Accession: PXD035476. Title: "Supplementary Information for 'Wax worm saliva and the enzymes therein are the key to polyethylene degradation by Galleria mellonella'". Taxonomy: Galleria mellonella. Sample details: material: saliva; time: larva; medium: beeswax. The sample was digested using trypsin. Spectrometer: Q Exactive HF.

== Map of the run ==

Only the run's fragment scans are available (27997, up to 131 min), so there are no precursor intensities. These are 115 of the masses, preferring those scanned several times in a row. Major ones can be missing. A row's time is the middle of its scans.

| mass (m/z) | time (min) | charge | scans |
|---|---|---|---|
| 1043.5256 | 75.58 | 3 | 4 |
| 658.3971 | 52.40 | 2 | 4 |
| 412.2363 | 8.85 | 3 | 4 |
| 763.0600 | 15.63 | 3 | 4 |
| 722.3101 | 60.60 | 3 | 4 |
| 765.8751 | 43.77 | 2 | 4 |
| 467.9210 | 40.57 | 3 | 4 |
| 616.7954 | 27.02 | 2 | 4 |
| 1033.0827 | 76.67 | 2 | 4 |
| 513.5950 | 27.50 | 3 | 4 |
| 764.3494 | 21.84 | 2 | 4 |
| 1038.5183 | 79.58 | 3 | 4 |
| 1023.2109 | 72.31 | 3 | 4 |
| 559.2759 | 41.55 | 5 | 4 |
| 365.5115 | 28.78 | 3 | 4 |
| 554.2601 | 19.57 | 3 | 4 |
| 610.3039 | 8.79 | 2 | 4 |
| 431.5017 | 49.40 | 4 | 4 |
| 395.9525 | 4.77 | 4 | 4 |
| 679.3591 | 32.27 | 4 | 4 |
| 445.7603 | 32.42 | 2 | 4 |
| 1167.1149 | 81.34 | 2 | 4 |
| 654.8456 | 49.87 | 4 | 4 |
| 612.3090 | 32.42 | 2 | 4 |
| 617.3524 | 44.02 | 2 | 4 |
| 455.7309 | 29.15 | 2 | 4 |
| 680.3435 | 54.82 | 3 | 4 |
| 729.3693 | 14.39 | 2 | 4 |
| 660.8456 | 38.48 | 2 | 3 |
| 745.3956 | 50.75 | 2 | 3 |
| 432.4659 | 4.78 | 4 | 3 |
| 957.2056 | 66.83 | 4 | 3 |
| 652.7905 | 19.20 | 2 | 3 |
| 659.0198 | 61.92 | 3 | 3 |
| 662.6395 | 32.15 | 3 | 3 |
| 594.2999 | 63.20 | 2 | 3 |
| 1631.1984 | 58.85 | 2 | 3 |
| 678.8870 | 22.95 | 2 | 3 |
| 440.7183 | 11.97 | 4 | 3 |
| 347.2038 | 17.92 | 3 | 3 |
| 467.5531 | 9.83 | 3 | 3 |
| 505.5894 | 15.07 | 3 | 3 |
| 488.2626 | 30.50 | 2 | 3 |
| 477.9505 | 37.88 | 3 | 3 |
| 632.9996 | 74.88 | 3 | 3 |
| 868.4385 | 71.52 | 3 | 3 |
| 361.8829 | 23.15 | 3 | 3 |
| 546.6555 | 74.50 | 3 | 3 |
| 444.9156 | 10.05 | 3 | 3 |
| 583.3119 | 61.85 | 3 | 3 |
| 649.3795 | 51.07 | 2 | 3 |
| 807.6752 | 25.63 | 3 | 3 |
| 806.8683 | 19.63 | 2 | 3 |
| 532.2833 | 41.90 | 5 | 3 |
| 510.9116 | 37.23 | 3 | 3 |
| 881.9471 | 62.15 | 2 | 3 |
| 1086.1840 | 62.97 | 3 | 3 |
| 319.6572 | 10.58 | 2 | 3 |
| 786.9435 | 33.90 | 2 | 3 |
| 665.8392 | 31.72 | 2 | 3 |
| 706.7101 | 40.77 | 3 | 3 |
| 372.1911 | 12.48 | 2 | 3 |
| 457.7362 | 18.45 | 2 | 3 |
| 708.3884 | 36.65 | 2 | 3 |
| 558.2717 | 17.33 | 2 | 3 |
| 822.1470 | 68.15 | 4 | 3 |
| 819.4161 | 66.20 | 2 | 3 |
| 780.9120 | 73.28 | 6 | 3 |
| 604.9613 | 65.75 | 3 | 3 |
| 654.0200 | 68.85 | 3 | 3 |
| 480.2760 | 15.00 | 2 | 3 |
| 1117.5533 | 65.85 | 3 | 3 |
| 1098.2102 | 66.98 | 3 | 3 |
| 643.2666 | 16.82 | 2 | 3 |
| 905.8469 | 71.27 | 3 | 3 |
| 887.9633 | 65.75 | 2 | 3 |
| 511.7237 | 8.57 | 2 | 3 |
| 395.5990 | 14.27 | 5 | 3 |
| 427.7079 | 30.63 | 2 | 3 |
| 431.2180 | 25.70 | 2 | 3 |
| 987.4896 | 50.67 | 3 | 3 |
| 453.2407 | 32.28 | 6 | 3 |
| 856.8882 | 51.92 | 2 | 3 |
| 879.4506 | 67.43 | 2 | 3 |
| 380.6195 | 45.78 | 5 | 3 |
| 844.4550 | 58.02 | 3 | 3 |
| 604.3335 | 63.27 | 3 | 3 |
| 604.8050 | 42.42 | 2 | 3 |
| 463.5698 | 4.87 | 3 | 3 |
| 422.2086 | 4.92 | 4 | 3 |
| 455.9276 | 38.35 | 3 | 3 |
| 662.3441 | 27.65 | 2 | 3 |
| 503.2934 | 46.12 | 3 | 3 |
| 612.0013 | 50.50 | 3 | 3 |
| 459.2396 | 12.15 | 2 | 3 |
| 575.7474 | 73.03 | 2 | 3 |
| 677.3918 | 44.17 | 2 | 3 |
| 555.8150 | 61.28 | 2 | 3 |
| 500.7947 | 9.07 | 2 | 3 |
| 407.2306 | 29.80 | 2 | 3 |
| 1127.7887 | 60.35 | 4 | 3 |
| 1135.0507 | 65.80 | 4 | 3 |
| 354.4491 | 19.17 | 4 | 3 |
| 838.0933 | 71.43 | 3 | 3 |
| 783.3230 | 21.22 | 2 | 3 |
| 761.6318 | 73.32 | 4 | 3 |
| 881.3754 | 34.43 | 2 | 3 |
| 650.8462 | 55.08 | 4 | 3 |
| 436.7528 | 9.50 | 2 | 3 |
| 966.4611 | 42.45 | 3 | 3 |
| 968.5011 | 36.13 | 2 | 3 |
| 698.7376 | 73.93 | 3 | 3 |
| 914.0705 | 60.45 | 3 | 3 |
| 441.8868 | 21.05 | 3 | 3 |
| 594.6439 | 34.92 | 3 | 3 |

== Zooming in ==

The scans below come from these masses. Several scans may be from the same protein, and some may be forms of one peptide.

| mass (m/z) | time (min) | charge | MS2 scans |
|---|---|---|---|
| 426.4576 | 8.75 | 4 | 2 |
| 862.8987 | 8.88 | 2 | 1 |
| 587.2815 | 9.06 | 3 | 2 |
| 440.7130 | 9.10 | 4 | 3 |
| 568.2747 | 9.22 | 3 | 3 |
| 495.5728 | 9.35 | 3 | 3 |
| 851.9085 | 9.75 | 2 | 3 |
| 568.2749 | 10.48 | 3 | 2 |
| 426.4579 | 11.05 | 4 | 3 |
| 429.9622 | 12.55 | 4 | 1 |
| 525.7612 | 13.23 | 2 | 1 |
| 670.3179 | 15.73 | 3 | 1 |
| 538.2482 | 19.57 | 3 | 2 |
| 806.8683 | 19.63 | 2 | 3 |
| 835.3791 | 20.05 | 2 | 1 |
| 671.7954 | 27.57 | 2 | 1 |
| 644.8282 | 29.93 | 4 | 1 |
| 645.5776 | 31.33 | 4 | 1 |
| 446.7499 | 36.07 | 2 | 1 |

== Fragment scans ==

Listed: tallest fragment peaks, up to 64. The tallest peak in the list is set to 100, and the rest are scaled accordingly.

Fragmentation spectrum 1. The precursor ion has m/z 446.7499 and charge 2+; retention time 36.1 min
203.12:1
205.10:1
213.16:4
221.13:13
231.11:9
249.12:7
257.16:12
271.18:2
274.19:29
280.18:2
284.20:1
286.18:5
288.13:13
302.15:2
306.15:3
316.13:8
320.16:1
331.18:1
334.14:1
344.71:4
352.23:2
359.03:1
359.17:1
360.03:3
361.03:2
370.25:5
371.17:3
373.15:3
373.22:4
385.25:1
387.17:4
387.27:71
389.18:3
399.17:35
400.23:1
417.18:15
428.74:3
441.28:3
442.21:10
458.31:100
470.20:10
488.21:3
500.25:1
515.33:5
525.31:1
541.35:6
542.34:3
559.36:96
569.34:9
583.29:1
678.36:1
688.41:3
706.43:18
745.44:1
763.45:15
Matches: {"EGFTALVR": "99%"}
Protein: Chitinase-like protein EN03 isoform X1 (LOC113519442, A0A6J1X3D8)
Assigned peaks: 458.31 = y4, 559.36 = y5, 387.27 = y3, 274.19 = y2, 706.43 = y6, 763.45 = y7, 417.18 = b4-H2O, 221.13 = int(FT-CO), 257.16 = y2-NH3, 231.11 = int(FT-H2O), 316.13 = b3-H2O, 249.12 = int(FT), 541.35 = y5-H2O, 370.25 = y3-NH3, 286.18 = int(TAL), 373.22 = y7-H2O++, 344.71 = y6-H2O++, 213.16 = int(LV), 688.41 = y6-H2O, 441.28 = y4-NH3, 488.21 = b5-H2O, 306.15 = a3, 302.15 = int(FTA-H2O), 271.18 = y5-H2O++, 280.18 = y5++, 205.10 = int(GF), 745.44 = y7-H2O, 320.16 = int(FTA), 334.14 = b3, 284.20 = int(ALV), 385.25 = int(TALV)

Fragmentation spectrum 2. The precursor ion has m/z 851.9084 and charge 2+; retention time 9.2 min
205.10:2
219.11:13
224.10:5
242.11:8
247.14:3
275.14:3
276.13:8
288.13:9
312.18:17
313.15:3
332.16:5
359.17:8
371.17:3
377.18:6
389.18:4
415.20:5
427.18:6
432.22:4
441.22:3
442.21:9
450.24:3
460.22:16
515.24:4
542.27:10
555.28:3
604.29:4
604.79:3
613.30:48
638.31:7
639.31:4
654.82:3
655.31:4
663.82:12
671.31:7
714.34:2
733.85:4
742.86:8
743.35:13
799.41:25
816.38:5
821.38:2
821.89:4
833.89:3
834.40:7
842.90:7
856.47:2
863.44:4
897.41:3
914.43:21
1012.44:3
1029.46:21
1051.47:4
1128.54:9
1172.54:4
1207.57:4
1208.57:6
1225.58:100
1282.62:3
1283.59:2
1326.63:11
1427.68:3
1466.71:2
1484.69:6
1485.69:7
Matches: {"AFGTTPVDDKETEHR": "99%"}
Protein: Chitinase-like protein EN03 isoform X1 (LOC113519442, A0A6J1X3D8)
Assigned peaks: 1225.58 = y10, 613.30 = y10++, 799.41 = y6, 914.43 = y7, 1029.46 = y8, 312.18 = y2, 460.22 = b5-H2O, 743.35 = y13++ isotope, 219.11 = b2, 663.82 = y11++, 1326.63 = y11, 542.27 = y4, 1128.54 = y9, 276.13 = b3, 359.17 = b4-H2O, 742.86 = y13++, 1485.69 = y13 isotope, 671.31 = y5, 842.90 = precursor-H2O++, 1484.69 = y13, 1208.57 = y10-NH3, 377.18 = b4, 816.38 = y14++, 655.31 = y11-NH3++, 604.29 = y10-H2O++, 515.24 = y8++, 733.85 = y13-H2O++, 1207.57 = y10-H2O, 654.82 = y11-H2O++, 1427.68 = y12, 604.79 = y10-NH3++, 897.41 = y7-NH3, 441.22 = y3, 555.28 = int(PVDDK), 1012.44 = y8-NH3, 714.34 = y12++, 205.10 = int(FG)

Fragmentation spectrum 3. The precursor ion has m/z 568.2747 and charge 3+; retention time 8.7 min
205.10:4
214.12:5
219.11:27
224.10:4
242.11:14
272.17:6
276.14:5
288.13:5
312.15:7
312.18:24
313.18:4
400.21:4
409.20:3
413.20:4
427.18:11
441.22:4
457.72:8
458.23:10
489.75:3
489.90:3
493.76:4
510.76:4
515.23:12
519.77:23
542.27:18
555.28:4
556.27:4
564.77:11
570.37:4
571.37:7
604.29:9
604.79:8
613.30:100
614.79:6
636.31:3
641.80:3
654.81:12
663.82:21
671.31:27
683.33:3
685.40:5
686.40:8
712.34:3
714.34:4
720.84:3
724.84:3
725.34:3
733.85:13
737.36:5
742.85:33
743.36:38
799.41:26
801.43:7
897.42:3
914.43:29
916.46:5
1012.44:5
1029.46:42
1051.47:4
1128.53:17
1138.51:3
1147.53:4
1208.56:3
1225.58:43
Same neutral mass as scan 2, at another charge. Shared peaks include that scan's y8, y8++, y9, y10, y10++, y11++, y12++ and y13++.
Matches: {"AFGTTPVDDKETEHR": "99%"}
Protein: Chitinase-like protein EN03 isoform X1 (LOC113519442, A0A6J1X3D8)
Assigned peaks: 613.30 = y10++, 1225.58 = y10, 1029.46 = y8, 743.36 = y13++ isotope, 742.85 = y13++, 914.43 = y7, 219.11 = b2, 671.31 = y5, 799.41 = y6, 663.82 = y11++, 542.27 = y4, 1128.53 = y9, 733.85 = y13-H2O++, 654.81 = y11-H2O++, 515.23 = y8++, 427.18 = int(PVDD), 564.77 = y9++, 604.29 = y10-H2O++, 604.79 = y10-NH3++, 457.72 = y7++, 1012.44 = y8-NH3, 276.14 = b3, 400.21 = y6++, 441.22 = y3, 555.28 = int(PVDDK), 714.34 = y12++, 205.10 = int(FG), 413.20 = int(TPVD), 1208.56 = y10-NH3

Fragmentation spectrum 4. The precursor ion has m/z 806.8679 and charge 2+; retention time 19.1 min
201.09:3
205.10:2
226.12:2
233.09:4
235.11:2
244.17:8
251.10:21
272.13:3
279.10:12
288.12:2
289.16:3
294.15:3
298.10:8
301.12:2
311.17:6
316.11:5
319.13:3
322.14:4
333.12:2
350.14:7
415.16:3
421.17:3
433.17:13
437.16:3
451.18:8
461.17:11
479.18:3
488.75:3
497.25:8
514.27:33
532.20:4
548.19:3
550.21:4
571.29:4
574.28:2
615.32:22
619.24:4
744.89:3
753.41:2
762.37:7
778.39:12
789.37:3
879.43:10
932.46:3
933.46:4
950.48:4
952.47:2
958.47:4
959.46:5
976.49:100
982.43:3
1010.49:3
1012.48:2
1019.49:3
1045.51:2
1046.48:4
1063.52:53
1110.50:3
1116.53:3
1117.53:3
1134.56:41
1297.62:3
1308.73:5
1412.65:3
Matches: {"EADYASPTYTPQNR": "99%"}
Protein: Chitinase-like protein EN03 isoform X1 (LOC113519442, A0A6J1X3D8)
Assigned peaks: 976.49 = y8, 1063.52 = y9, 1134.56 = y10, 514.27 = y4, 615.32 = y5, 251.10 = int(DY-CO), 279.10 = int(DY), 778.39 = y6, 461.17 = b4-H2O, 879.43 = y7, 497.25 = y4-NH3, 451.18 = a4, 298.10 = b3-H2O, 350.14 = int(ADY), 959.46 = y8-NH3, 316.11 = b3, 532.20 = b5-H2O, 550.21 = b5, 1046.48 = y9-NH3, 958.47 = y8-H2O, 322.14 = int(YAS), 479.18 = b4, 1297.62 = y11, 1412.65 = y12, 488.75 = y8++, 201.09 = b2, 421.17 = int(ADYA), 272.13 = y2-NH3, 1117.53 = y10-NH3, 289.16 = y2, 1045.51 = y9-H2O, 235.11 = int(YA), 226.12 = int(PQ), 288.12 = a3

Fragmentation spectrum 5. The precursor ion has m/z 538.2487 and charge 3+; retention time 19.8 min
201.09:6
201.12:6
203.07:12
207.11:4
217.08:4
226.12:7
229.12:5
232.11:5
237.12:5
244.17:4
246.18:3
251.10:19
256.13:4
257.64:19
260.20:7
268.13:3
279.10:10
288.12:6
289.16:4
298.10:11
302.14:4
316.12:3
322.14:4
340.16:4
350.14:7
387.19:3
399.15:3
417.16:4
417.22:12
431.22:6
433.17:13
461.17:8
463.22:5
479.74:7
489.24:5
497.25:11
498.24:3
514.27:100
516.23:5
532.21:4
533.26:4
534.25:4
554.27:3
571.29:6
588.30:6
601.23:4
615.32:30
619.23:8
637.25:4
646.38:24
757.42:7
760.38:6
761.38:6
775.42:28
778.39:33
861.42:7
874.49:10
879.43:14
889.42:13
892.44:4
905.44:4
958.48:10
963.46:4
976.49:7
Same neutral mass as scan 4, at another charge. Shared peaks include that scan's b2, b3, y2, y4, y5, y6, y7 and y8.
Matches: {"EADYASPTYTPQNR": "99%"}
Protein: Chitinase-like protein EN03 isoform X1 (LOC113519442, A0A6J1X3D8)
Assigned peaks: 514.27 = y4, 778.39 = y6, 615.32 = y5, 251.10 = int(DY-CO), 257.64 = y4++, 879.43 = y7, 417.22 = y3, 298.10 = b3-H2O, 497.25 = y4-NH3, 958.48 = y8-H2O, 279.10 = int(DY), 461.17 = b4-H2O, 619.23 = b6-H2O, 976.49 = y8, 479.74 = y8-H2O++, 226.12 = int(PQ), 350.14 = int(ADY), 861.42 = y7-H2O, 431.22 = y7-H2O++, 201.09 = b2, 760.38 = y6-H2O, 288.12 = a3, 463.22 = int(PTYT), 289.16 = y2, 532.21 = b5-H2O, 322.14 = int(YAS), 637.25 = b6, 340.16 = int(PQN), 256.13 = int(ASP), 316.12 = b3

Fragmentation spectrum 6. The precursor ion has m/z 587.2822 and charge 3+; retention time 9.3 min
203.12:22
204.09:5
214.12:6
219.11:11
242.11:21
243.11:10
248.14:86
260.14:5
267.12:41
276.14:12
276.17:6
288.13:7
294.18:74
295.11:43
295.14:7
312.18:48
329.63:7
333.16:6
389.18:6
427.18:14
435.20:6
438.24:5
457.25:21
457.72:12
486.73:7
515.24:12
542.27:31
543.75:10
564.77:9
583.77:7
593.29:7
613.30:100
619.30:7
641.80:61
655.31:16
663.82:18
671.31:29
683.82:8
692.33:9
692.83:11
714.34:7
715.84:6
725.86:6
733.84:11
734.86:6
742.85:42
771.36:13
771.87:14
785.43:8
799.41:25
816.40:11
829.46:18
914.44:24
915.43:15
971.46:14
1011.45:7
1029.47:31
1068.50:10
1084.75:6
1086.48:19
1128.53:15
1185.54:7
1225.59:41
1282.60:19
Relative to scan 3, this peptide measures about 57.02 Da heavier. The peaks in common include that scan's y8++, y9, y9++, y10, y10++, y11++, y12++ and y13++. Shifted by that mass: that scan's b2 to 276.14, b3 to 333.16.
Matches: {"(cam)-AFGTTPVDDKETEHR": "70%", "something unlisted": "30%"}
Protein: Chitinase-like protein EN03 isoform X1 (LOC113519442, A0A6J1X3D8), if the peptide is right
Assigned peaks: 613.30 = y10++, 248.14 = a2, 312.18 = y2, 742.85 = y13++, 1225.59 = y10, 542.27 = y4, 1029.47 = y8, 671.31 = y5, 799.41 = y6, 914.44 = y7, 663.82 = y11++, 655.31 = y11-NH3++, 1128.53 = y9, 427.18 = int(PVDD), 457.72 = y7++, 276.14 = b2, 515.24 = y8++, 733.84 = y13-H2O++, 816.40 = y14++, 564.77 = y9++, 1011.45 = y8-H2O, 714.34 = y12++, 333.16 = b3

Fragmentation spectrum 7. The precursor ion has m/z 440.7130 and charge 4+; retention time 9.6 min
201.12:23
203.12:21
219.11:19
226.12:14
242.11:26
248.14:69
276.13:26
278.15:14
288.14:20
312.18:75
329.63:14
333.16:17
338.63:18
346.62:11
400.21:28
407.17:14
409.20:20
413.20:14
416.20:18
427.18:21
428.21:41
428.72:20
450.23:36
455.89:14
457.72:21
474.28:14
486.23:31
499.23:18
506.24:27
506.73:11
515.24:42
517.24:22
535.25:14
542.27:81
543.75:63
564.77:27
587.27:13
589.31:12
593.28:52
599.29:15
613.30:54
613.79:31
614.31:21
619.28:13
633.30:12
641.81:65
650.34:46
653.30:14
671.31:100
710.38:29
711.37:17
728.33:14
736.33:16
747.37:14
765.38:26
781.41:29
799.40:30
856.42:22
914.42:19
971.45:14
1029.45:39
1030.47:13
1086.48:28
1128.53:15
Compared with scan 3, the neutral mass is about 57.02 Da heavier. Recurring here: that scan's y6, y6++, y7++, y8, y8++, y9, y9++ and y10++. Shifted by that mass: that scan's b2 to 276.13, b3 to 333.16.
Matches: {"(cam)-AFGTTPVDDKETEHR": "55%", "something unlisted": "45%"}
Protein: Chitinase-like protein EN03 isoform X1 (LOC113519442, A0A6J1X3D8), if the peptide is right
Assigned peaks: 671.31 = y5, 542.27 = y4, 312.18 = y2, 248.14 = a2, 613.30 = y10++, 515.24 = y8++, 1029.45 = y8, 799.40 = y6, 400.21 = y6++, 506.24 = y8-H2O++, 564.77 = y9++, 276.13 = b2, 517.24 = b5-H2O, 427.18 = int(PVDD), 457.72 = y7++, 409.20 = y10+++, 416.20 = b4-H2O, 333.16 = b3, 1128.53 = y9, 653.30 = y5-H2O, 535.25 = b5, 506.73 = y8-NH3++

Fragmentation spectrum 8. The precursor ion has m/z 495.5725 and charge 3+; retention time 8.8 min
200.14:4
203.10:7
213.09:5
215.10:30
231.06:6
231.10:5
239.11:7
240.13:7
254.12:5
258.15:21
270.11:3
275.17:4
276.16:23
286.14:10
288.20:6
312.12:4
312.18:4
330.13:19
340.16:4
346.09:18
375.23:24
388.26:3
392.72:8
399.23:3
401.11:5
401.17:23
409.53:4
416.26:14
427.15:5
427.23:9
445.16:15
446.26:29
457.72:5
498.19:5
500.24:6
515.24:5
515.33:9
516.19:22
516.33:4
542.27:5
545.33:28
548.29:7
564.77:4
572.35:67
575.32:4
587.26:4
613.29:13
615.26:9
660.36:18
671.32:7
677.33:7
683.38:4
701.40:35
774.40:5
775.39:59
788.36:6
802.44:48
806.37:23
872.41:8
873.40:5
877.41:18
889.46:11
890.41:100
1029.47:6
Compared with scan 2, the neutral mass is about 218.11 Da lighter. Shared peaks include scan 2's y2, y4, y5, y8, y8++ and y10++.
Matches: {"GTTPVDDKETEHR": "90%"}
Protein: Chitinase-like protein EN03 isoform X1 (LOC113519442, A0A6J1X3D8)
Assigned peaks: 613.29 = y10++, 671.32 = y5, 1029.47 = y8, 457.72 = y7++, 515.24 = y8++, 542.27 = y4, 564.77 = y9++, 312.18 = y2, 587.26 = b11++

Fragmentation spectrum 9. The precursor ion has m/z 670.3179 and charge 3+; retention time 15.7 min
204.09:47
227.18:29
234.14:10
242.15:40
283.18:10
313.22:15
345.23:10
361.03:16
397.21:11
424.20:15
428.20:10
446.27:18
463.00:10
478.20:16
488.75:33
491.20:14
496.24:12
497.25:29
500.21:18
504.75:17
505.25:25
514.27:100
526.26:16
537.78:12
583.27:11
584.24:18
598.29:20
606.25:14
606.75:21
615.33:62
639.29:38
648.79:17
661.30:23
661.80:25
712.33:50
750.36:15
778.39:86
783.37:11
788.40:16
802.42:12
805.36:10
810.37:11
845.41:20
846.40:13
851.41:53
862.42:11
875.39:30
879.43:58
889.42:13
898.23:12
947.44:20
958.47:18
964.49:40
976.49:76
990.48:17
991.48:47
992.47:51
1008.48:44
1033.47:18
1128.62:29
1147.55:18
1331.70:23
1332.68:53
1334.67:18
Matches: {"NPK(cam)EADYASPTYTPQNR": "35%", "(cam)-NPKEADYASPTYTPQNR": "30%", "NPKE(cam)ADYASPTYTPQNR": "5%", "something unlisted": "30%"}
The site of the modification is ambiguous.
Protein: Chitinase-like protein EN03 isoform X1 (LOC113519442, A0A6J1X3D8), if the peptide is right
Assigned peaks for the first candidate: 514.27 = y4, 778.39 = y6, 976.49 = y8, 615.33 = y5, 879.43 = y7, 712.33 = b6, 488.75 = y8++, 875.39 = b7, 497.25 = y4-NH3, 598.29 = y5-NH3, 958.47 = y8-H2O, 1033.47 = b9, 526.26 = b4, 397.21 = b3, 862.42 = y7-NH3

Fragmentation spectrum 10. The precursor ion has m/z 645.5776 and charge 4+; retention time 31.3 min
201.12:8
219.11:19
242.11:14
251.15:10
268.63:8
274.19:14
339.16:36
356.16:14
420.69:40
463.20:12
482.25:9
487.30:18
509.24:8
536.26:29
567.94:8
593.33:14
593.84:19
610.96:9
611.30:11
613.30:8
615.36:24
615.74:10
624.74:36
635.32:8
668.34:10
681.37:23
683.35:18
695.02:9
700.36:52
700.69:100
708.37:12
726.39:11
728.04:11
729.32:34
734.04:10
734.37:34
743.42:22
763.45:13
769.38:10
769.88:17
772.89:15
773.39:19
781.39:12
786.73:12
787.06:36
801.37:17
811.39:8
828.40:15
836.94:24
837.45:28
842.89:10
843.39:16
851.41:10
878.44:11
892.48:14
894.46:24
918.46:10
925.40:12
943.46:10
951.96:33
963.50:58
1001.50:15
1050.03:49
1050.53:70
Matches: {"AFGTTPVDDKETEHREGFTALVR as its M+3 isotope": "99%"}
Protein: Chitinase-like protein EN03 isoform X1 (LOC113519442, A0A6J1X3D8)
Assigned peaks: 700.69 = y18+++ isotope, 1050.53 = y18++ isotope, 700.36 = y18+++, 1050.03 = y18++, 787.06 = y21+++ isotope, 734.37 = y19+++ isotope, 951.96 = y16++, 837.45 = y14++ isotope, 894.46 = y15++, 836.94 = y14++, 219.11 = b2, 773.39 = y13++ isotope, 843.39 = b15++ isotope, 772.89 = y13++, 1001.50 = y17++, 892.48 = y8, 593.33 = y10++, 274.19 = y2, 763.45 = y7, 708.37 = y12++, 786.73 = y21+++, 943.46 = y16-NH3++, 842.89 = b15++, 734.04 = y19+++

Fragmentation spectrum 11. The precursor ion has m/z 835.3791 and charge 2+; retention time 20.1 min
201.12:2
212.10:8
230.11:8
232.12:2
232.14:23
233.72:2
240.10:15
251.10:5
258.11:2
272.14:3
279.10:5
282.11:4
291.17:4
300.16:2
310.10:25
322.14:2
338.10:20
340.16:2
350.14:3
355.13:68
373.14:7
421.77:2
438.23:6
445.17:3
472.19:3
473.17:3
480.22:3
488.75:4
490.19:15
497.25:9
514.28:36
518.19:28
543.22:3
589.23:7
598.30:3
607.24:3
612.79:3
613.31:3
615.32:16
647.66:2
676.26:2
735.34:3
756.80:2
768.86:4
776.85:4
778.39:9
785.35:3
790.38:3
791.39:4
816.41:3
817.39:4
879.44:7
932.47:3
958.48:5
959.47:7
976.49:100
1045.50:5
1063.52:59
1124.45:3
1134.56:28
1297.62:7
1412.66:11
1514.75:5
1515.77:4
Against scan 5, this peptide measures about 57.02 Da heavier. Shared peaks include that scan's y4, y5, y6, y7 and y8. Moved by the same mass: that scan's b2 to 258.11, b3 to 373.14.
Matches: {"E(cam)ADYASPTYTPQNR": "55%", "(cam)-EADYASPTYTPQNR": "10%", "something unlisted": "35%"}
The site of the modification is ambiguous.
Protein: Chitinase-like protein EN03 isoform X1 (LOC113519442, A0A6J1X3D8), if the peptide is right
Assigned peaks for the first candidate: 976.49 = y8, 355.13 = b3-H2O, 1063.52 = y9, 514.28 = y4, 1134.56 = y10, 518.19 = b4-H2O, 615.32 = y5, 240.10 = b2-H2O, 1412.66 = y12, 497.25 = y4-NH3, 778.39 = y6, 230.11 = a2, 1297.62 = y11, 589.23 = b5-H2O, 879.44 = y7, 373.14 = b3, 959.47 = y8-NH3, 1045.50 = y9-H2O, 251.10 = int(DY-CO), 279.10 = int(DY), 958.48 = y8-H2O, 488.75 = y8++, 350.14 = int(ADY), 598.30 = y5-NH3, 607.24 = b5, 272.14 = y2-NH3, 676.26 = b6-H2O, 258.11 = b2, 322.14 = int(YAS)

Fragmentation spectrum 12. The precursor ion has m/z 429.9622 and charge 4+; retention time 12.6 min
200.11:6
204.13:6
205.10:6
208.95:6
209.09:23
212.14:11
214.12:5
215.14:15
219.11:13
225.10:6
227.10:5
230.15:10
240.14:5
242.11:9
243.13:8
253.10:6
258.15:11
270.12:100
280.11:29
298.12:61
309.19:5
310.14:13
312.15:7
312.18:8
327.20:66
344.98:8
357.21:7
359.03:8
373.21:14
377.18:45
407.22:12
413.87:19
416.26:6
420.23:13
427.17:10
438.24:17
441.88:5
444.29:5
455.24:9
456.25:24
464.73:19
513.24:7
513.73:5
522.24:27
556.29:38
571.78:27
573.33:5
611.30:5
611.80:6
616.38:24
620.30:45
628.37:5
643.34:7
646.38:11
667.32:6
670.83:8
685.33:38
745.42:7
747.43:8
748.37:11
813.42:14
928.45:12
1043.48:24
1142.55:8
Against scan 3, this peptide measures about 14.02 Da heavier. Recurring here: that scan's b2. Moved by the same mass, divided by the ion's charge: scan 3's y3 to 455.24, y4 to 556.29, y5 to 685.33, y6 to 813.42, y6++ to 407.22.
Matches: {"AFGTTPVDDKETE(me)HR": "90%"}
Protein: Chitinase-like protein EN03 isoform X1 (LOC113519442, A0A6J1X3D8)
Assigned peaks: 377.18 = b4, 620.30 = y10++, 556.29 = y4, 685.33 = y5, 522.24 = y8++, 571.78 = y9++, 1043.48 = y8, 413.87 = y10+++, 464.73 = y7++, 813.42 = y6, 219.11 = b2, 407.22 = y6++, 928.45 = y7, 455.24 = y3, 670.83 = y11++, 312.18 = y2, 1142.55 = y9, 312.15 = int(PVD), 513.24 = y8-H2O++, 667.32 = y5-H2O, 611.80 = y10-NH3++, 611.30 = y10-H2O++, 513.73 = y8-NH3++

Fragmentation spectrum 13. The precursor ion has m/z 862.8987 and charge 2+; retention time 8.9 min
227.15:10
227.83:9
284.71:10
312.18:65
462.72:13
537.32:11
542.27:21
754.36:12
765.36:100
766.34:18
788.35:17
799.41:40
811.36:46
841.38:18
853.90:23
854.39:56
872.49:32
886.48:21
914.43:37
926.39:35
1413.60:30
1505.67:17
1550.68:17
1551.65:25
Matches: {"AFGTTPVDDKETEHR with a sodium ion in place of a proton (+21.982 Da); the site is not settled": "40%", "something unlisted": "60%"}
Protein: Chitinase-like protein EN03 isoform X1 (LOC113519442, A0A6J1X3D8), if the peptide is right
Assigned peaks: 312.18 = y2, 854.39 = precursor-NH3++, 811.36 = b8, 799.41 = y6, 914.43 = y7, 926.39 = b9, 1413.60 = b13, 542.27 = y4, 1550.68 = b14

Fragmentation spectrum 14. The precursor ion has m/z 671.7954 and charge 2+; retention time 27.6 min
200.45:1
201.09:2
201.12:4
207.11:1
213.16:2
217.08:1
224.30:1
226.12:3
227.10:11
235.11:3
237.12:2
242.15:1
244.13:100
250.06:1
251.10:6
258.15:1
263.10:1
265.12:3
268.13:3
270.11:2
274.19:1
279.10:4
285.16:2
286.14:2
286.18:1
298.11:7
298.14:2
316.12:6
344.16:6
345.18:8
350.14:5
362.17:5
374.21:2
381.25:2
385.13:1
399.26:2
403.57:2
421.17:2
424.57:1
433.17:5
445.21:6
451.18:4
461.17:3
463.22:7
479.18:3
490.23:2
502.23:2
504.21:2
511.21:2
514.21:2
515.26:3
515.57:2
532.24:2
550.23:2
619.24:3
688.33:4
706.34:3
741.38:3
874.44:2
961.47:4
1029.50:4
Relative to scan 4, the neutral mass is about 270.14 Da lighter. The peaks in common include scan 4's b2, b3 and b4. Moved by the same mass: that scan's y4 to 244.13 (y2 here), y5 to 345.18 (y3 here), y8 to 706.34 (y6 here).
Matches: {"EADYASPTYTPQ": "99%"}
Protein: Chitinase-like protein EN03 isoform X1 (LOC113519442, A0A6J1X3D8)
Assigned peaks: 244.13 = y2, 227.10 = y2-NH3, 345.18 = y3, 298.11 = b3-H2O, 463.22 = int(PTYT), 316.12 = b3, 251.10 = int(DY-CO), 344.16 = int(PTY-H2O), 362.17 = int(PTY), 350.14 = int(ADY), 279.10 = int(DY), 688.33 = y6-H2O, 451.18 = a4, 268.13 = int(SPT-H2O), 619.24 = b6-H2O, 235.11 = int(YA), 706.34 = y6, 265.12 = int(TY), 461.17 = b4-H2O, 479.18 = b4, 226.12 = y2-H2O, 490.23 = y4-H2O, 201.09 = b2, 237.12 = int(TY-CO), 286.14 = int(SPT), 207.11 = int(YA-CO)

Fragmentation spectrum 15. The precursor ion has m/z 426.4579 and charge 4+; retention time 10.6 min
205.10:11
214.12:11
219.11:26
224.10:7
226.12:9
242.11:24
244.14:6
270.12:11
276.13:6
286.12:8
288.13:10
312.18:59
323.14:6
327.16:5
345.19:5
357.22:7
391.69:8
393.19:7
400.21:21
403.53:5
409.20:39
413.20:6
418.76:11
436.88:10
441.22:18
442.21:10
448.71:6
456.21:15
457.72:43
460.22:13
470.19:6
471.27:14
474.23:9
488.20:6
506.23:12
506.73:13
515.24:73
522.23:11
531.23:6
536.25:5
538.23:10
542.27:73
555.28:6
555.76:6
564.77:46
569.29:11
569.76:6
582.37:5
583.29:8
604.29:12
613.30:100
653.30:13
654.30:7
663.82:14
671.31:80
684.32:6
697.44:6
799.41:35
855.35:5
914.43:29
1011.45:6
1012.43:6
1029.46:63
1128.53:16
Same neutral mass as scan 3, in a different charge state, but 2 min later. The peaks in common include scan 3's y7, y7++, y8, y8++, y9, y9++, y10++ and y11++.
Matches: {"AFGTTPVDDKETEHR": "99%"}
Protein: Chitinase-like protein EN03 isoform X1 (LOC113519442, A0A6J1X3D8)
Assigned peaks: 613.30 = y10++, 671.31 = y5, 542.27 = y4, 515.24 = y8++, 1029.46 = y8, 312.18 = y2, 564.77 = y9++, 457.72 = y7++, 409.20 = y10+++, 799.41 = y6, 914.43 = y7, 219.11 = b2, 400.21 = y6++, 441.22 = y3, 1128.53 = y9, 663.82 = y11++, 460.22 = b5-H2O, 506.73 = y8-H2O++ isotope, 653.30 = y5-H2O, 604.29 = y10-H2O++, 506.23 = y8-H2O++, 205.10 = int(FG), 391.69 = y6-NH3++, 555.76 = y9-H2O++, 448.71 = y7-H2O++, 1012.43 = y8-NH3, 1011.45 = y8-H2O, 413.20 = int(TPVD), 488.20 = int(DDKE), 684.32 = int(PVDDKE), 276.13 = b3, 555.28 = int(PVDDK), 327.16 = y5-H2O++

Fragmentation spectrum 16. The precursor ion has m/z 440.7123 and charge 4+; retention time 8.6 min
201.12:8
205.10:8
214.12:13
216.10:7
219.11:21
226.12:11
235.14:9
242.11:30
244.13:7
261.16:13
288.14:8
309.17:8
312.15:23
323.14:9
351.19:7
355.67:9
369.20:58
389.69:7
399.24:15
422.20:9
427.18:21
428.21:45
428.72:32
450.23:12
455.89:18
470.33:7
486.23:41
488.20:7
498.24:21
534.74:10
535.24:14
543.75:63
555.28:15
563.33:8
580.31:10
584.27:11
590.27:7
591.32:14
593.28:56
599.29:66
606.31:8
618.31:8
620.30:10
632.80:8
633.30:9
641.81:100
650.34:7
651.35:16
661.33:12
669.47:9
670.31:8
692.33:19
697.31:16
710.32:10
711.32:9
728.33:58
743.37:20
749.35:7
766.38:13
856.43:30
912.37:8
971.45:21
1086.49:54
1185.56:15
Relative to scan 15, this peptide measures about 57.02 Da heavier. Shared peaks include scan 15's b2. Shifted by that mass: that scan's y2 to 369.20, y3 to 498.24, y4 to 599.29, y5 to 728.33, y6 to 856.43.
Matches: {"AFGTTPVDDKETEH(cam)R": "75%", "something unlisted": "25%"}
Protein: Chitinase-like protein EN03 isoform X1 (LOC113519442, A0A6J1X3D8), if the peptide is right
Assigned peaks: 641.81 = y10++, 599.29 = y4, 543.75 = y8++, 728.33 = y5, 369.20 = y2, 593.28 = y9++, 1086.49 = y8, 428.21 = y10+++, 486.23 = y7++, 428.72 = y6++, 856.43 = y6, 312.15 = int(PVD), 219.11 = b2, 971.45 = y7, 498.24 = y3, 427.18 = int(PVDD), 692.33 = y11++, 1185.56 = y9, 555.28 = int(PVDDK), 584.27 = y9-H2O++, 710.32 = y5-H2O, 534.74 = y8-H2O++, 633.30 = y10-H2O++ isotope, 355.67 = y5-H2O++, 205.10 = int(FG), 632.80 = y10-H2O++, 351.19 = y2-H2O, 488.20 = int(DDKE), 244.13 = int(DK)

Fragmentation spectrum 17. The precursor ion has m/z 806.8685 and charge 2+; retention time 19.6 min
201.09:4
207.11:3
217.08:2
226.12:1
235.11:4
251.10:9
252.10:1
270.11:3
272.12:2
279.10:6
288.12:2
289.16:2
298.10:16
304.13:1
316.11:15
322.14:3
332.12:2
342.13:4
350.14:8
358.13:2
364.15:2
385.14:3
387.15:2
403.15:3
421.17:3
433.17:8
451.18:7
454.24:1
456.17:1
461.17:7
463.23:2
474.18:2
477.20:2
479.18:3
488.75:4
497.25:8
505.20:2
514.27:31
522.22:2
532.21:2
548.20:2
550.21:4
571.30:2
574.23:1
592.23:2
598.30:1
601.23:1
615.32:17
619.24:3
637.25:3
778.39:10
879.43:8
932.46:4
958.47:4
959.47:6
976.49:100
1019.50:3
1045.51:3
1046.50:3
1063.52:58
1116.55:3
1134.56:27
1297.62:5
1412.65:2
The same precursor as scan 4. Recurring here: scan 4's y6, y7, y8, y8++, y9, y10, y11 and y12.
Matches: {"EADYASPTYTPQNR": "99%"}
Protein: Chitinase-like protein EN03 isoform X1 (LOC113519442, A0A6J1X3D8)
Assigned peaks: 976.49 = y8, 1063.52 = y9, 514.27 = y4, 1134.56 = y10, 615.32 = y5, 298.10 = b3-H2O, 316.11 = b3, 778.39 = y6, 251.10 = int(DY-CO), 350.14 = int(ADY), 497.25 = y4-NH3, 879.43 = y7, 461.17 = b4-H2O, 451.18 = a4, 959.47 = y8-NH3, 279.10 = int(DY), 1297.62 = y11, 958.47 = y8-H2O, 201.09 = b2, 488.75 = y8++, 235.11 = int(YA), 550.21 = b5, 479.18 = b4, 1046.50 = y9-H2O isotope, 619.24 = b6-H2O, 1116.55 = y10-H2O, 207.11 = int(YA-CO), 1045.51 = y9-H2O, 421.17 = int(ADYA), 637.25 = b6, 322.14 = int(YAS), 1412.65 = y12, 288.12 = a3, 532.21 = b5-H2O, 522.22 = a5, 289.16 = y2, 226.12 = int(PQ), 598.30 = y5-NH3, 304.13 = int(YAS-H2O)

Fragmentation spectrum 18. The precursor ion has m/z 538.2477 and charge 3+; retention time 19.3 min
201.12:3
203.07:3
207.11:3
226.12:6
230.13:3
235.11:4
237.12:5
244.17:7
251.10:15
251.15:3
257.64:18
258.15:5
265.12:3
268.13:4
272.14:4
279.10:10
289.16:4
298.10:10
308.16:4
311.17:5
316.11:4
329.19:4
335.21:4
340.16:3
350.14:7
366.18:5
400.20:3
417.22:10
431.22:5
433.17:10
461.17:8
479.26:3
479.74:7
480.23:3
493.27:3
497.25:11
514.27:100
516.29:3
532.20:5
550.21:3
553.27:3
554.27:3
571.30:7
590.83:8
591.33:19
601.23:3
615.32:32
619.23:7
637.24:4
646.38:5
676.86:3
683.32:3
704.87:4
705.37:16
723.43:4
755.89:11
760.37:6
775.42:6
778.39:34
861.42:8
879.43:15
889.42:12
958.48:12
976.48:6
Same neutral mass as scan 4, at another charge and at about the same time. Shared peaks include scan 4's b3, y2, y4, y5, y6, y7 and y8.
Matches: {"EADYASPTYTPQNR": "99%"}
Protein: Chitinase-like protein EN03 isoform X1 (LOC113519442, A0A6J1X3D8)
Assigned peaks: 514.27 = y4, 778.39 = y6, 615.32 = y5, 257.64 = y4++, 251.10 = int(DY-CO), 879.43 = y7, 958.48 = y8-H2O, 497.25 = y4-NH3, 298.10 = b3-H2O, 417.22 = y3, 279.10 = int(DY), 461.17 = b4-H2O, 861.42 = y7-H2O, 619.23 = b6-H2O, 479.74 = y8-H2O++, 350.14 = int(ADY), 760.37 = y6-H2O, 976.48 = y8, 226.12 = int(PQ), 431.22 = y7-H2O++, 532.20 = b5-H2O, 237.12 = int(TY-CO), 637.24 = b6, 316.11 = b3, 289.16 = y2, 235.11 = int(YA), 308.16 = y5++, 272.14 = y2-NH3, 340.16 = int(PQN), 400.20 = y3-NH3, 265.12 = int(TY), 207.11 = int(YA-CO)

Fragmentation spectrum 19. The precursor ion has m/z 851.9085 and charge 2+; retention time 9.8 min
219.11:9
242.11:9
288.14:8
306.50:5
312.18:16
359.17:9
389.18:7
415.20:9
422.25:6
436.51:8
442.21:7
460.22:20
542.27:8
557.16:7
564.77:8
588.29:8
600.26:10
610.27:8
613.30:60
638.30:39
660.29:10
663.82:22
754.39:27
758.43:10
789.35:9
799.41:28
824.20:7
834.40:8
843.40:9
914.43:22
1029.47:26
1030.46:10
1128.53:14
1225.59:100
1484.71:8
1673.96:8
Same neutral mass as scan 15, at another charge. Shared peaks include scan 15's y4, y6, y7, y8, y9, y9++, y10++ and y11++.
Matches: {"AFGTTPVDDKETEHR": "99%"}
Protein: Chitinase-like protein EN03 isoform X1 (LOC113519442, A0A6J1X3D8)
Assigned peaks: 1225.59 = y10, 613.30 = y10++, 799.41 = y6, 1029.47 = y8, 663.82 = y11++, 914.43 = y7, 460.22 = b5-H2O, 312.18 = y2, 1128.53 = y9, 843.40 = precursor-NH3++, 219.11 = b2, 359.17 = b4-H2O, 1484.71 = y13, 542.27 = y4, 564.77 = y9++

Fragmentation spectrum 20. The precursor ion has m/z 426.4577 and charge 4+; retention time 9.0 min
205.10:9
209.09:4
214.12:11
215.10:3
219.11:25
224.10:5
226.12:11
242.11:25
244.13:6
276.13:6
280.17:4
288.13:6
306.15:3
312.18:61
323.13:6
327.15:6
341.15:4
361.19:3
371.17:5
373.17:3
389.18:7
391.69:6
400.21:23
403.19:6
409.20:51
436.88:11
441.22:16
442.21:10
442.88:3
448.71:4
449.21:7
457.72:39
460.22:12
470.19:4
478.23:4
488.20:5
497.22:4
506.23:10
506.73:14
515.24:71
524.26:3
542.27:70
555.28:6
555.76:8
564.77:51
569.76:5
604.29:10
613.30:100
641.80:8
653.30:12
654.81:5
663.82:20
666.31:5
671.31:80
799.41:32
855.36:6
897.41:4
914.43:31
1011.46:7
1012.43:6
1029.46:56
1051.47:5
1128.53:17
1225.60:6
The same neutral mass as scan 2, in a different charge state and at about the same time. Recurring here: scan 2's y5, y6, y7, y8, y8++, y9, y10++ and y11++.
Matches: {"AFGTTPVDDKETEHR": "99%"}
Protein: Chitinase-like protein EN03 isoform X1 (LOC113519442, A0A6J1X3D8)
Assigned peaks: 613.30 = y10++, 671.31 = y5, 515.24 = y8++, 542.27 = y4, 312.18 = y2, 1029.46 = y8, 564.77 = y9++, 409.20 = y10+++, 457.72 = y7++, 799.41 = y6, 914.43 = y7, 219.11 = b2, 400.21 = y6++, 663.82 = y11++, 1128.53 = y9, 441.22 = y3, 506.73 = y8-NH3++, 653.30 = y5-H2O, 460.22 = b5-H2O, 604.29 = y10-H2O++, 506.23 = y8-H2O++, 205.10 = int(FG), 555.76 = y9-H2O++, 1011.46 = y8-H2O, 449.21 = y7-NH3++, 327.15 = y5-H2O++, 244.13 = int(DK), 276.13 = b3, 555.28 = int(PVDDK), 288.13 = int(FGT-H2O), 391.69 = y6-NH3++, 1012.43 = y8-NH3, 654.81 = y11-H2O++, 488.20 = int(DDKE), 448.71 = y7-H2O++, 478.23 = b5, 897.41 = y7-NH3, 442.88 = y11+++, 215.10 = int(VD), 524.26 = y4-H2O, 306.15 = int(FGT), 373.17 = int(DKE)

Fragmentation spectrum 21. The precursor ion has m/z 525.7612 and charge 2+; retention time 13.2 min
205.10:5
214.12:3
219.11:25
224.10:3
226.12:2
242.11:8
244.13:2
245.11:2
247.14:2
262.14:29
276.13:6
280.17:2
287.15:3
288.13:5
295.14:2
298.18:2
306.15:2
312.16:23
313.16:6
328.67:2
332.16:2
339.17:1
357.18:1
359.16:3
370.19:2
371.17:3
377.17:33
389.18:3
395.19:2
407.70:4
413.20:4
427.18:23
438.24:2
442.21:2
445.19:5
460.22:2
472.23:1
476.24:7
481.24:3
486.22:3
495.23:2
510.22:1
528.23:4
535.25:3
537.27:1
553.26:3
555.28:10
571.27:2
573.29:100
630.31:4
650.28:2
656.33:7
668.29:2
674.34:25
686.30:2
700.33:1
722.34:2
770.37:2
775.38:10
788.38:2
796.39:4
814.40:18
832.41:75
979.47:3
Compared with scan 20, the neutral mass is about 652.29 Da lighter. Recurring here: that scan's b2 and b3. Moved by the same mass, divided by the ion's charge: that scan's y7 to 262.14 (y2 here), y8 to 377.17 (y3 here), y9 to 476.24 (y4 here), y10++ to 287.15 (y5++ here).
Matches: {"AFGTTPVDDK": "99%"}
Protein: Chitinase-like protein EN03 isoform X1 (LOC113519442, A0A6J1X3D8)
Assigned peaks: 573.29 = y5, 832.41 = y8, 377.17 = y3, 262.14 = y2, 219.11 = b2, 674.34 = y6, 312.16 = int(PVD), 427.18 = int(PVDD), 814.40 = y8-H2O, 775.38 = y7, 555.28 = y5-H2O, 476.24 = y4, 276.13 = b3, 205.10 = int(FG), 288.13 = int(FGT-H2O), 413.20 = int(TPVD), 407.70 = y8-H2O++, 359.16 = y3-H2O, 481.24 = y9-H2O++, 979.47 = y9, 287.15 = y5++, 460.22 = b5-H2O, 298.18 = int(TPV), 328.67 = y6-H2O++, 306.15 = int(FGT), 244.13 = y2-H2O, 245.11 = y2-NH3, 280.17 = int(TPV-H2O), 357.18 = int(GTTP)

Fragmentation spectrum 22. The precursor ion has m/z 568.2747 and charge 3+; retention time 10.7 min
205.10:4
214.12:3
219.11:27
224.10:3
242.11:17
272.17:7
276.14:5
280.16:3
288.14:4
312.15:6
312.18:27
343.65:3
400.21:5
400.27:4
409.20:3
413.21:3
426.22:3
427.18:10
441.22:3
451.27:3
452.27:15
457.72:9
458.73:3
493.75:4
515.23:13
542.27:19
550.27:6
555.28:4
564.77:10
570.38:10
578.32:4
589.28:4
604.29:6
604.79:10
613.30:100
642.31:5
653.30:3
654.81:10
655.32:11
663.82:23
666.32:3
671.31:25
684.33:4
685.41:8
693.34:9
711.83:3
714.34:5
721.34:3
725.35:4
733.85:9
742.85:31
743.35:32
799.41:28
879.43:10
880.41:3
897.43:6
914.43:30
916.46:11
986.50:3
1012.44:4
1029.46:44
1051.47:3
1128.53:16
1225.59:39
Same precursor as scan 3, but 2 min later. The peaks in common include scan 3's y8++, y9, y9++, y10, y10++, y11++, y12++ and y13++.
Matches: {"AFGTTPVDDKETEHR": "99%"}
Protein: Chitinase-like protein EN03 isoform X1 (LOC113519442, A0A6J1X3D8)
Assigned peaks: 613.30 = y10++, 1029.46 = y8, 1225.59 = y10, 743.35 = y13++ isotope, 742.85 = y13++, 914.43 = y7, 799.41 = y6, 219.11 = b2, 671.31 = y5, 663.82 = y11++, 542.27 = y4, 1128.53 = y9, 515.23 = y8++, 655.32 = y11-H2O++ isotope, 427.18 = int(PVDD), 564.77 = y9++, 654.81 = y11-H2O++, 733.85 = y13-H2O++, 457.72 = y7++, 604.29 = y10-H2O++, 276.14 = b3, 400.21 = y6++, 714.34 = y12++, 555.28 = int(PVDDK), 205.10 = int(FG), 1012.44 = y8-NH3, 441.22 = y3, 653.30 = y5-H2O, 413.21 = int(TPVD)

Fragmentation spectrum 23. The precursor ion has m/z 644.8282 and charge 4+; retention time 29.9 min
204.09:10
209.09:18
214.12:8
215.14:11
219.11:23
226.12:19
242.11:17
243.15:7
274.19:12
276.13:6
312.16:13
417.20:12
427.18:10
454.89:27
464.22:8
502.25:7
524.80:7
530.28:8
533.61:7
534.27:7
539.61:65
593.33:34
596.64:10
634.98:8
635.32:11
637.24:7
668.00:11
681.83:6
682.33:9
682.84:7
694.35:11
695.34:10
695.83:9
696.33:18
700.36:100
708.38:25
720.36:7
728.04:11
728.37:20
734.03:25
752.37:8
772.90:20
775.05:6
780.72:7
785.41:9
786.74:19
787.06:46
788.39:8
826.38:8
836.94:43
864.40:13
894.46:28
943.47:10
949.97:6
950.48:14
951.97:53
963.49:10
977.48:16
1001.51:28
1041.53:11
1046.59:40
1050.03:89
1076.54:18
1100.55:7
Compared with scan 15, the neutral mass is about 873.48 Da heavier. Recurring here: scan 15's b2 and b3. Moved by the same mass, divided by the ion's charge: scan 15's y6++ to 836.94 (y14++ here), y7++ to 894.46 (y15++ here), y8++ to 951.97 (y16++ here), y9++ to 1001.51 (y17++ here), y10++ to 1050.03 (y18++ here).
Matches: {"AFGTTPVDDKETEHREGFTALVR": "99%"}
Protein: Chitinase-like protein EN03 isoform X1 (LOC113519442, A0A6J1X3D8)
Assigned peaks: 700.36 = y18+++, 1050.03 = y18++, 951.97 = y16++, 787.06 = y21+++ isotope, 836.94 = y14++, 593.33 = y10++, 1001.51 = y17++, 894.46 = y15++, 734.03 = y19+++, 708.38 = y12++, 219.11 = b2, 772.90 = y13++, 786.74 = y21+++, 696.33 = b13++, 312.16 = int(PVD), 274.19 = y2, 1041.53 = y18-NH3++, 668.00 = y17+++, 635.32 = y16+++ isotope, 943.47 = y16-NH3++, 427.18 = int(PVDD), 596.64 = y15+++, 634.98 = y16+++, 1100.55 = y19++, 524.80 = y9++, 276.13 = b3

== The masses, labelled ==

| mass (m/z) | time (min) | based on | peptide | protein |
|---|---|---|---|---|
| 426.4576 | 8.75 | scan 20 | AFGTTPVDDKETEHR | Chitinase-like protein EN03 isoform X1 (A0A6J1X3D8) |
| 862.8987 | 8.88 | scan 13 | AFGTTPVDDKETEHR with a sodium ion in place of a proton (+21.982 Da) (unlocalised) (only a guess) | Chitinase-like protein EN03 isoform X1 (A0A6J1X3D8), if the peptide is right |
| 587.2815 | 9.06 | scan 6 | (cam)-AFGTTPVDDKETEHR (uncertain) | Chitinase-like protein EN03 isoform X1 (A0A6J1X3D8), if the peptide is right |
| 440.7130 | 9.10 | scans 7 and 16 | AFGTTPVDDKETEH(cam)R (uncertain) | Chitinase-like protein EN03 isoform X1 (A0A6J1X3D8), if the peptide is right |
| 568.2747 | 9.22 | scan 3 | AFGTTPVDDKETEHR | Chitinase-like protein EN03 isoform X1 (A0A6J1X3D8) |
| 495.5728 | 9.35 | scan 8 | GTTPVDDKETEHR | Chitinase-like protein EN03 isoform X1 (A0A6J1X3D8) |
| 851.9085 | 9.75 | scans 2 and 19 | AFGTTPVDDKETEHR | Chitinase-like protein EN03 isoform X1 (A0A6J1X3D8) |
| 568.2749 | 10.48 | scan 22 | AFGTTPVDDKETEHR | Chitinase-like protein EN03 isoform X1 (A0A6J1X3D8) |
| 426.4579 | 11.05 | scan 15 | AFGTTPVDDKETEHR | Chitinase-like protein EN03 isoform X1 (A0A6J1X3D8) |
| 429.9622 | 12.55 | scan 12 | AFGTTPVDDKETE(me)HR | Chitinase-like protein EN03 isoform X1 (A0A6J1X3D8) |
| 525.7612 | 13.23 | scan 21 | AFGTTPVDDK | Chitinase-like protein EN03 isoform X1 (A0A6J1X3D8) |
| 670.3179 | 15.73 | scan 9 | NPK(cam)EADYASPTYTPQNR (only a guess) | Chitinase-like protein EN03 isoform X1 (A0A6J1X3D8), if the peptide is right |
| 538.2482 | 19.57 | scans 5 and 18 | EADYASPTYTPQNR | Chitinase-like protein EN03 isoform X1 (A0A6J1X3D8) |
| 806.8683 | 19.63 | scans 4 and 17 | EADYASPTYTPQNR | Chitinase-like protein EN03 isoform X1 (A0A6J1X3D8) |
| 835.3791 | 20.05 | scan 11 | E(cam)ADYASPTYTPQNR (uncertain) | Chitinase-like protein EN03 isoform X1 (A0A6J1X3D8), if the peptide is right |
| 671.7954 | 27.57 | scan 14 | EADYASPTYTPQ | Chitinase-like protein EN03 isoform X1 (A0A6J1X3D8) |
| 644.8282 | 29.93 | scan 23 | AFGTTPVDDKETEHREGFTALVR | Chitinase-like protein EN03 isoform X1 (A0A6J1X3D8) |
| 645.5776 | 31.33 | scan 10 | AFGTTPVDDKETEHREGFTALVR as its M+3 isotope | Chitinase-like protein EN03 isoform X1 (A0A6J1X3D8) |
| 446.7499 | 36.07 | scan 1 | EGFTALVR | Chitinase-like protein EN03 isoform X1 (A0A6J1X3D8) |

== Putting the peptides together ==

- Scans 1, 2, 3, 4, 5, 8, 10, 12, 14, 15, 17, 18, 19, 20, 21, 22 and 23: 7 peptides of Chitinase-like protein EN03 isoform X1 (LOC113519442, A0A6J1X3D8). These scans cover residues 182-204 and 261-274 of its 443 residues. Scans 6, 7, 9, 11, 13 and 16 may belong here too.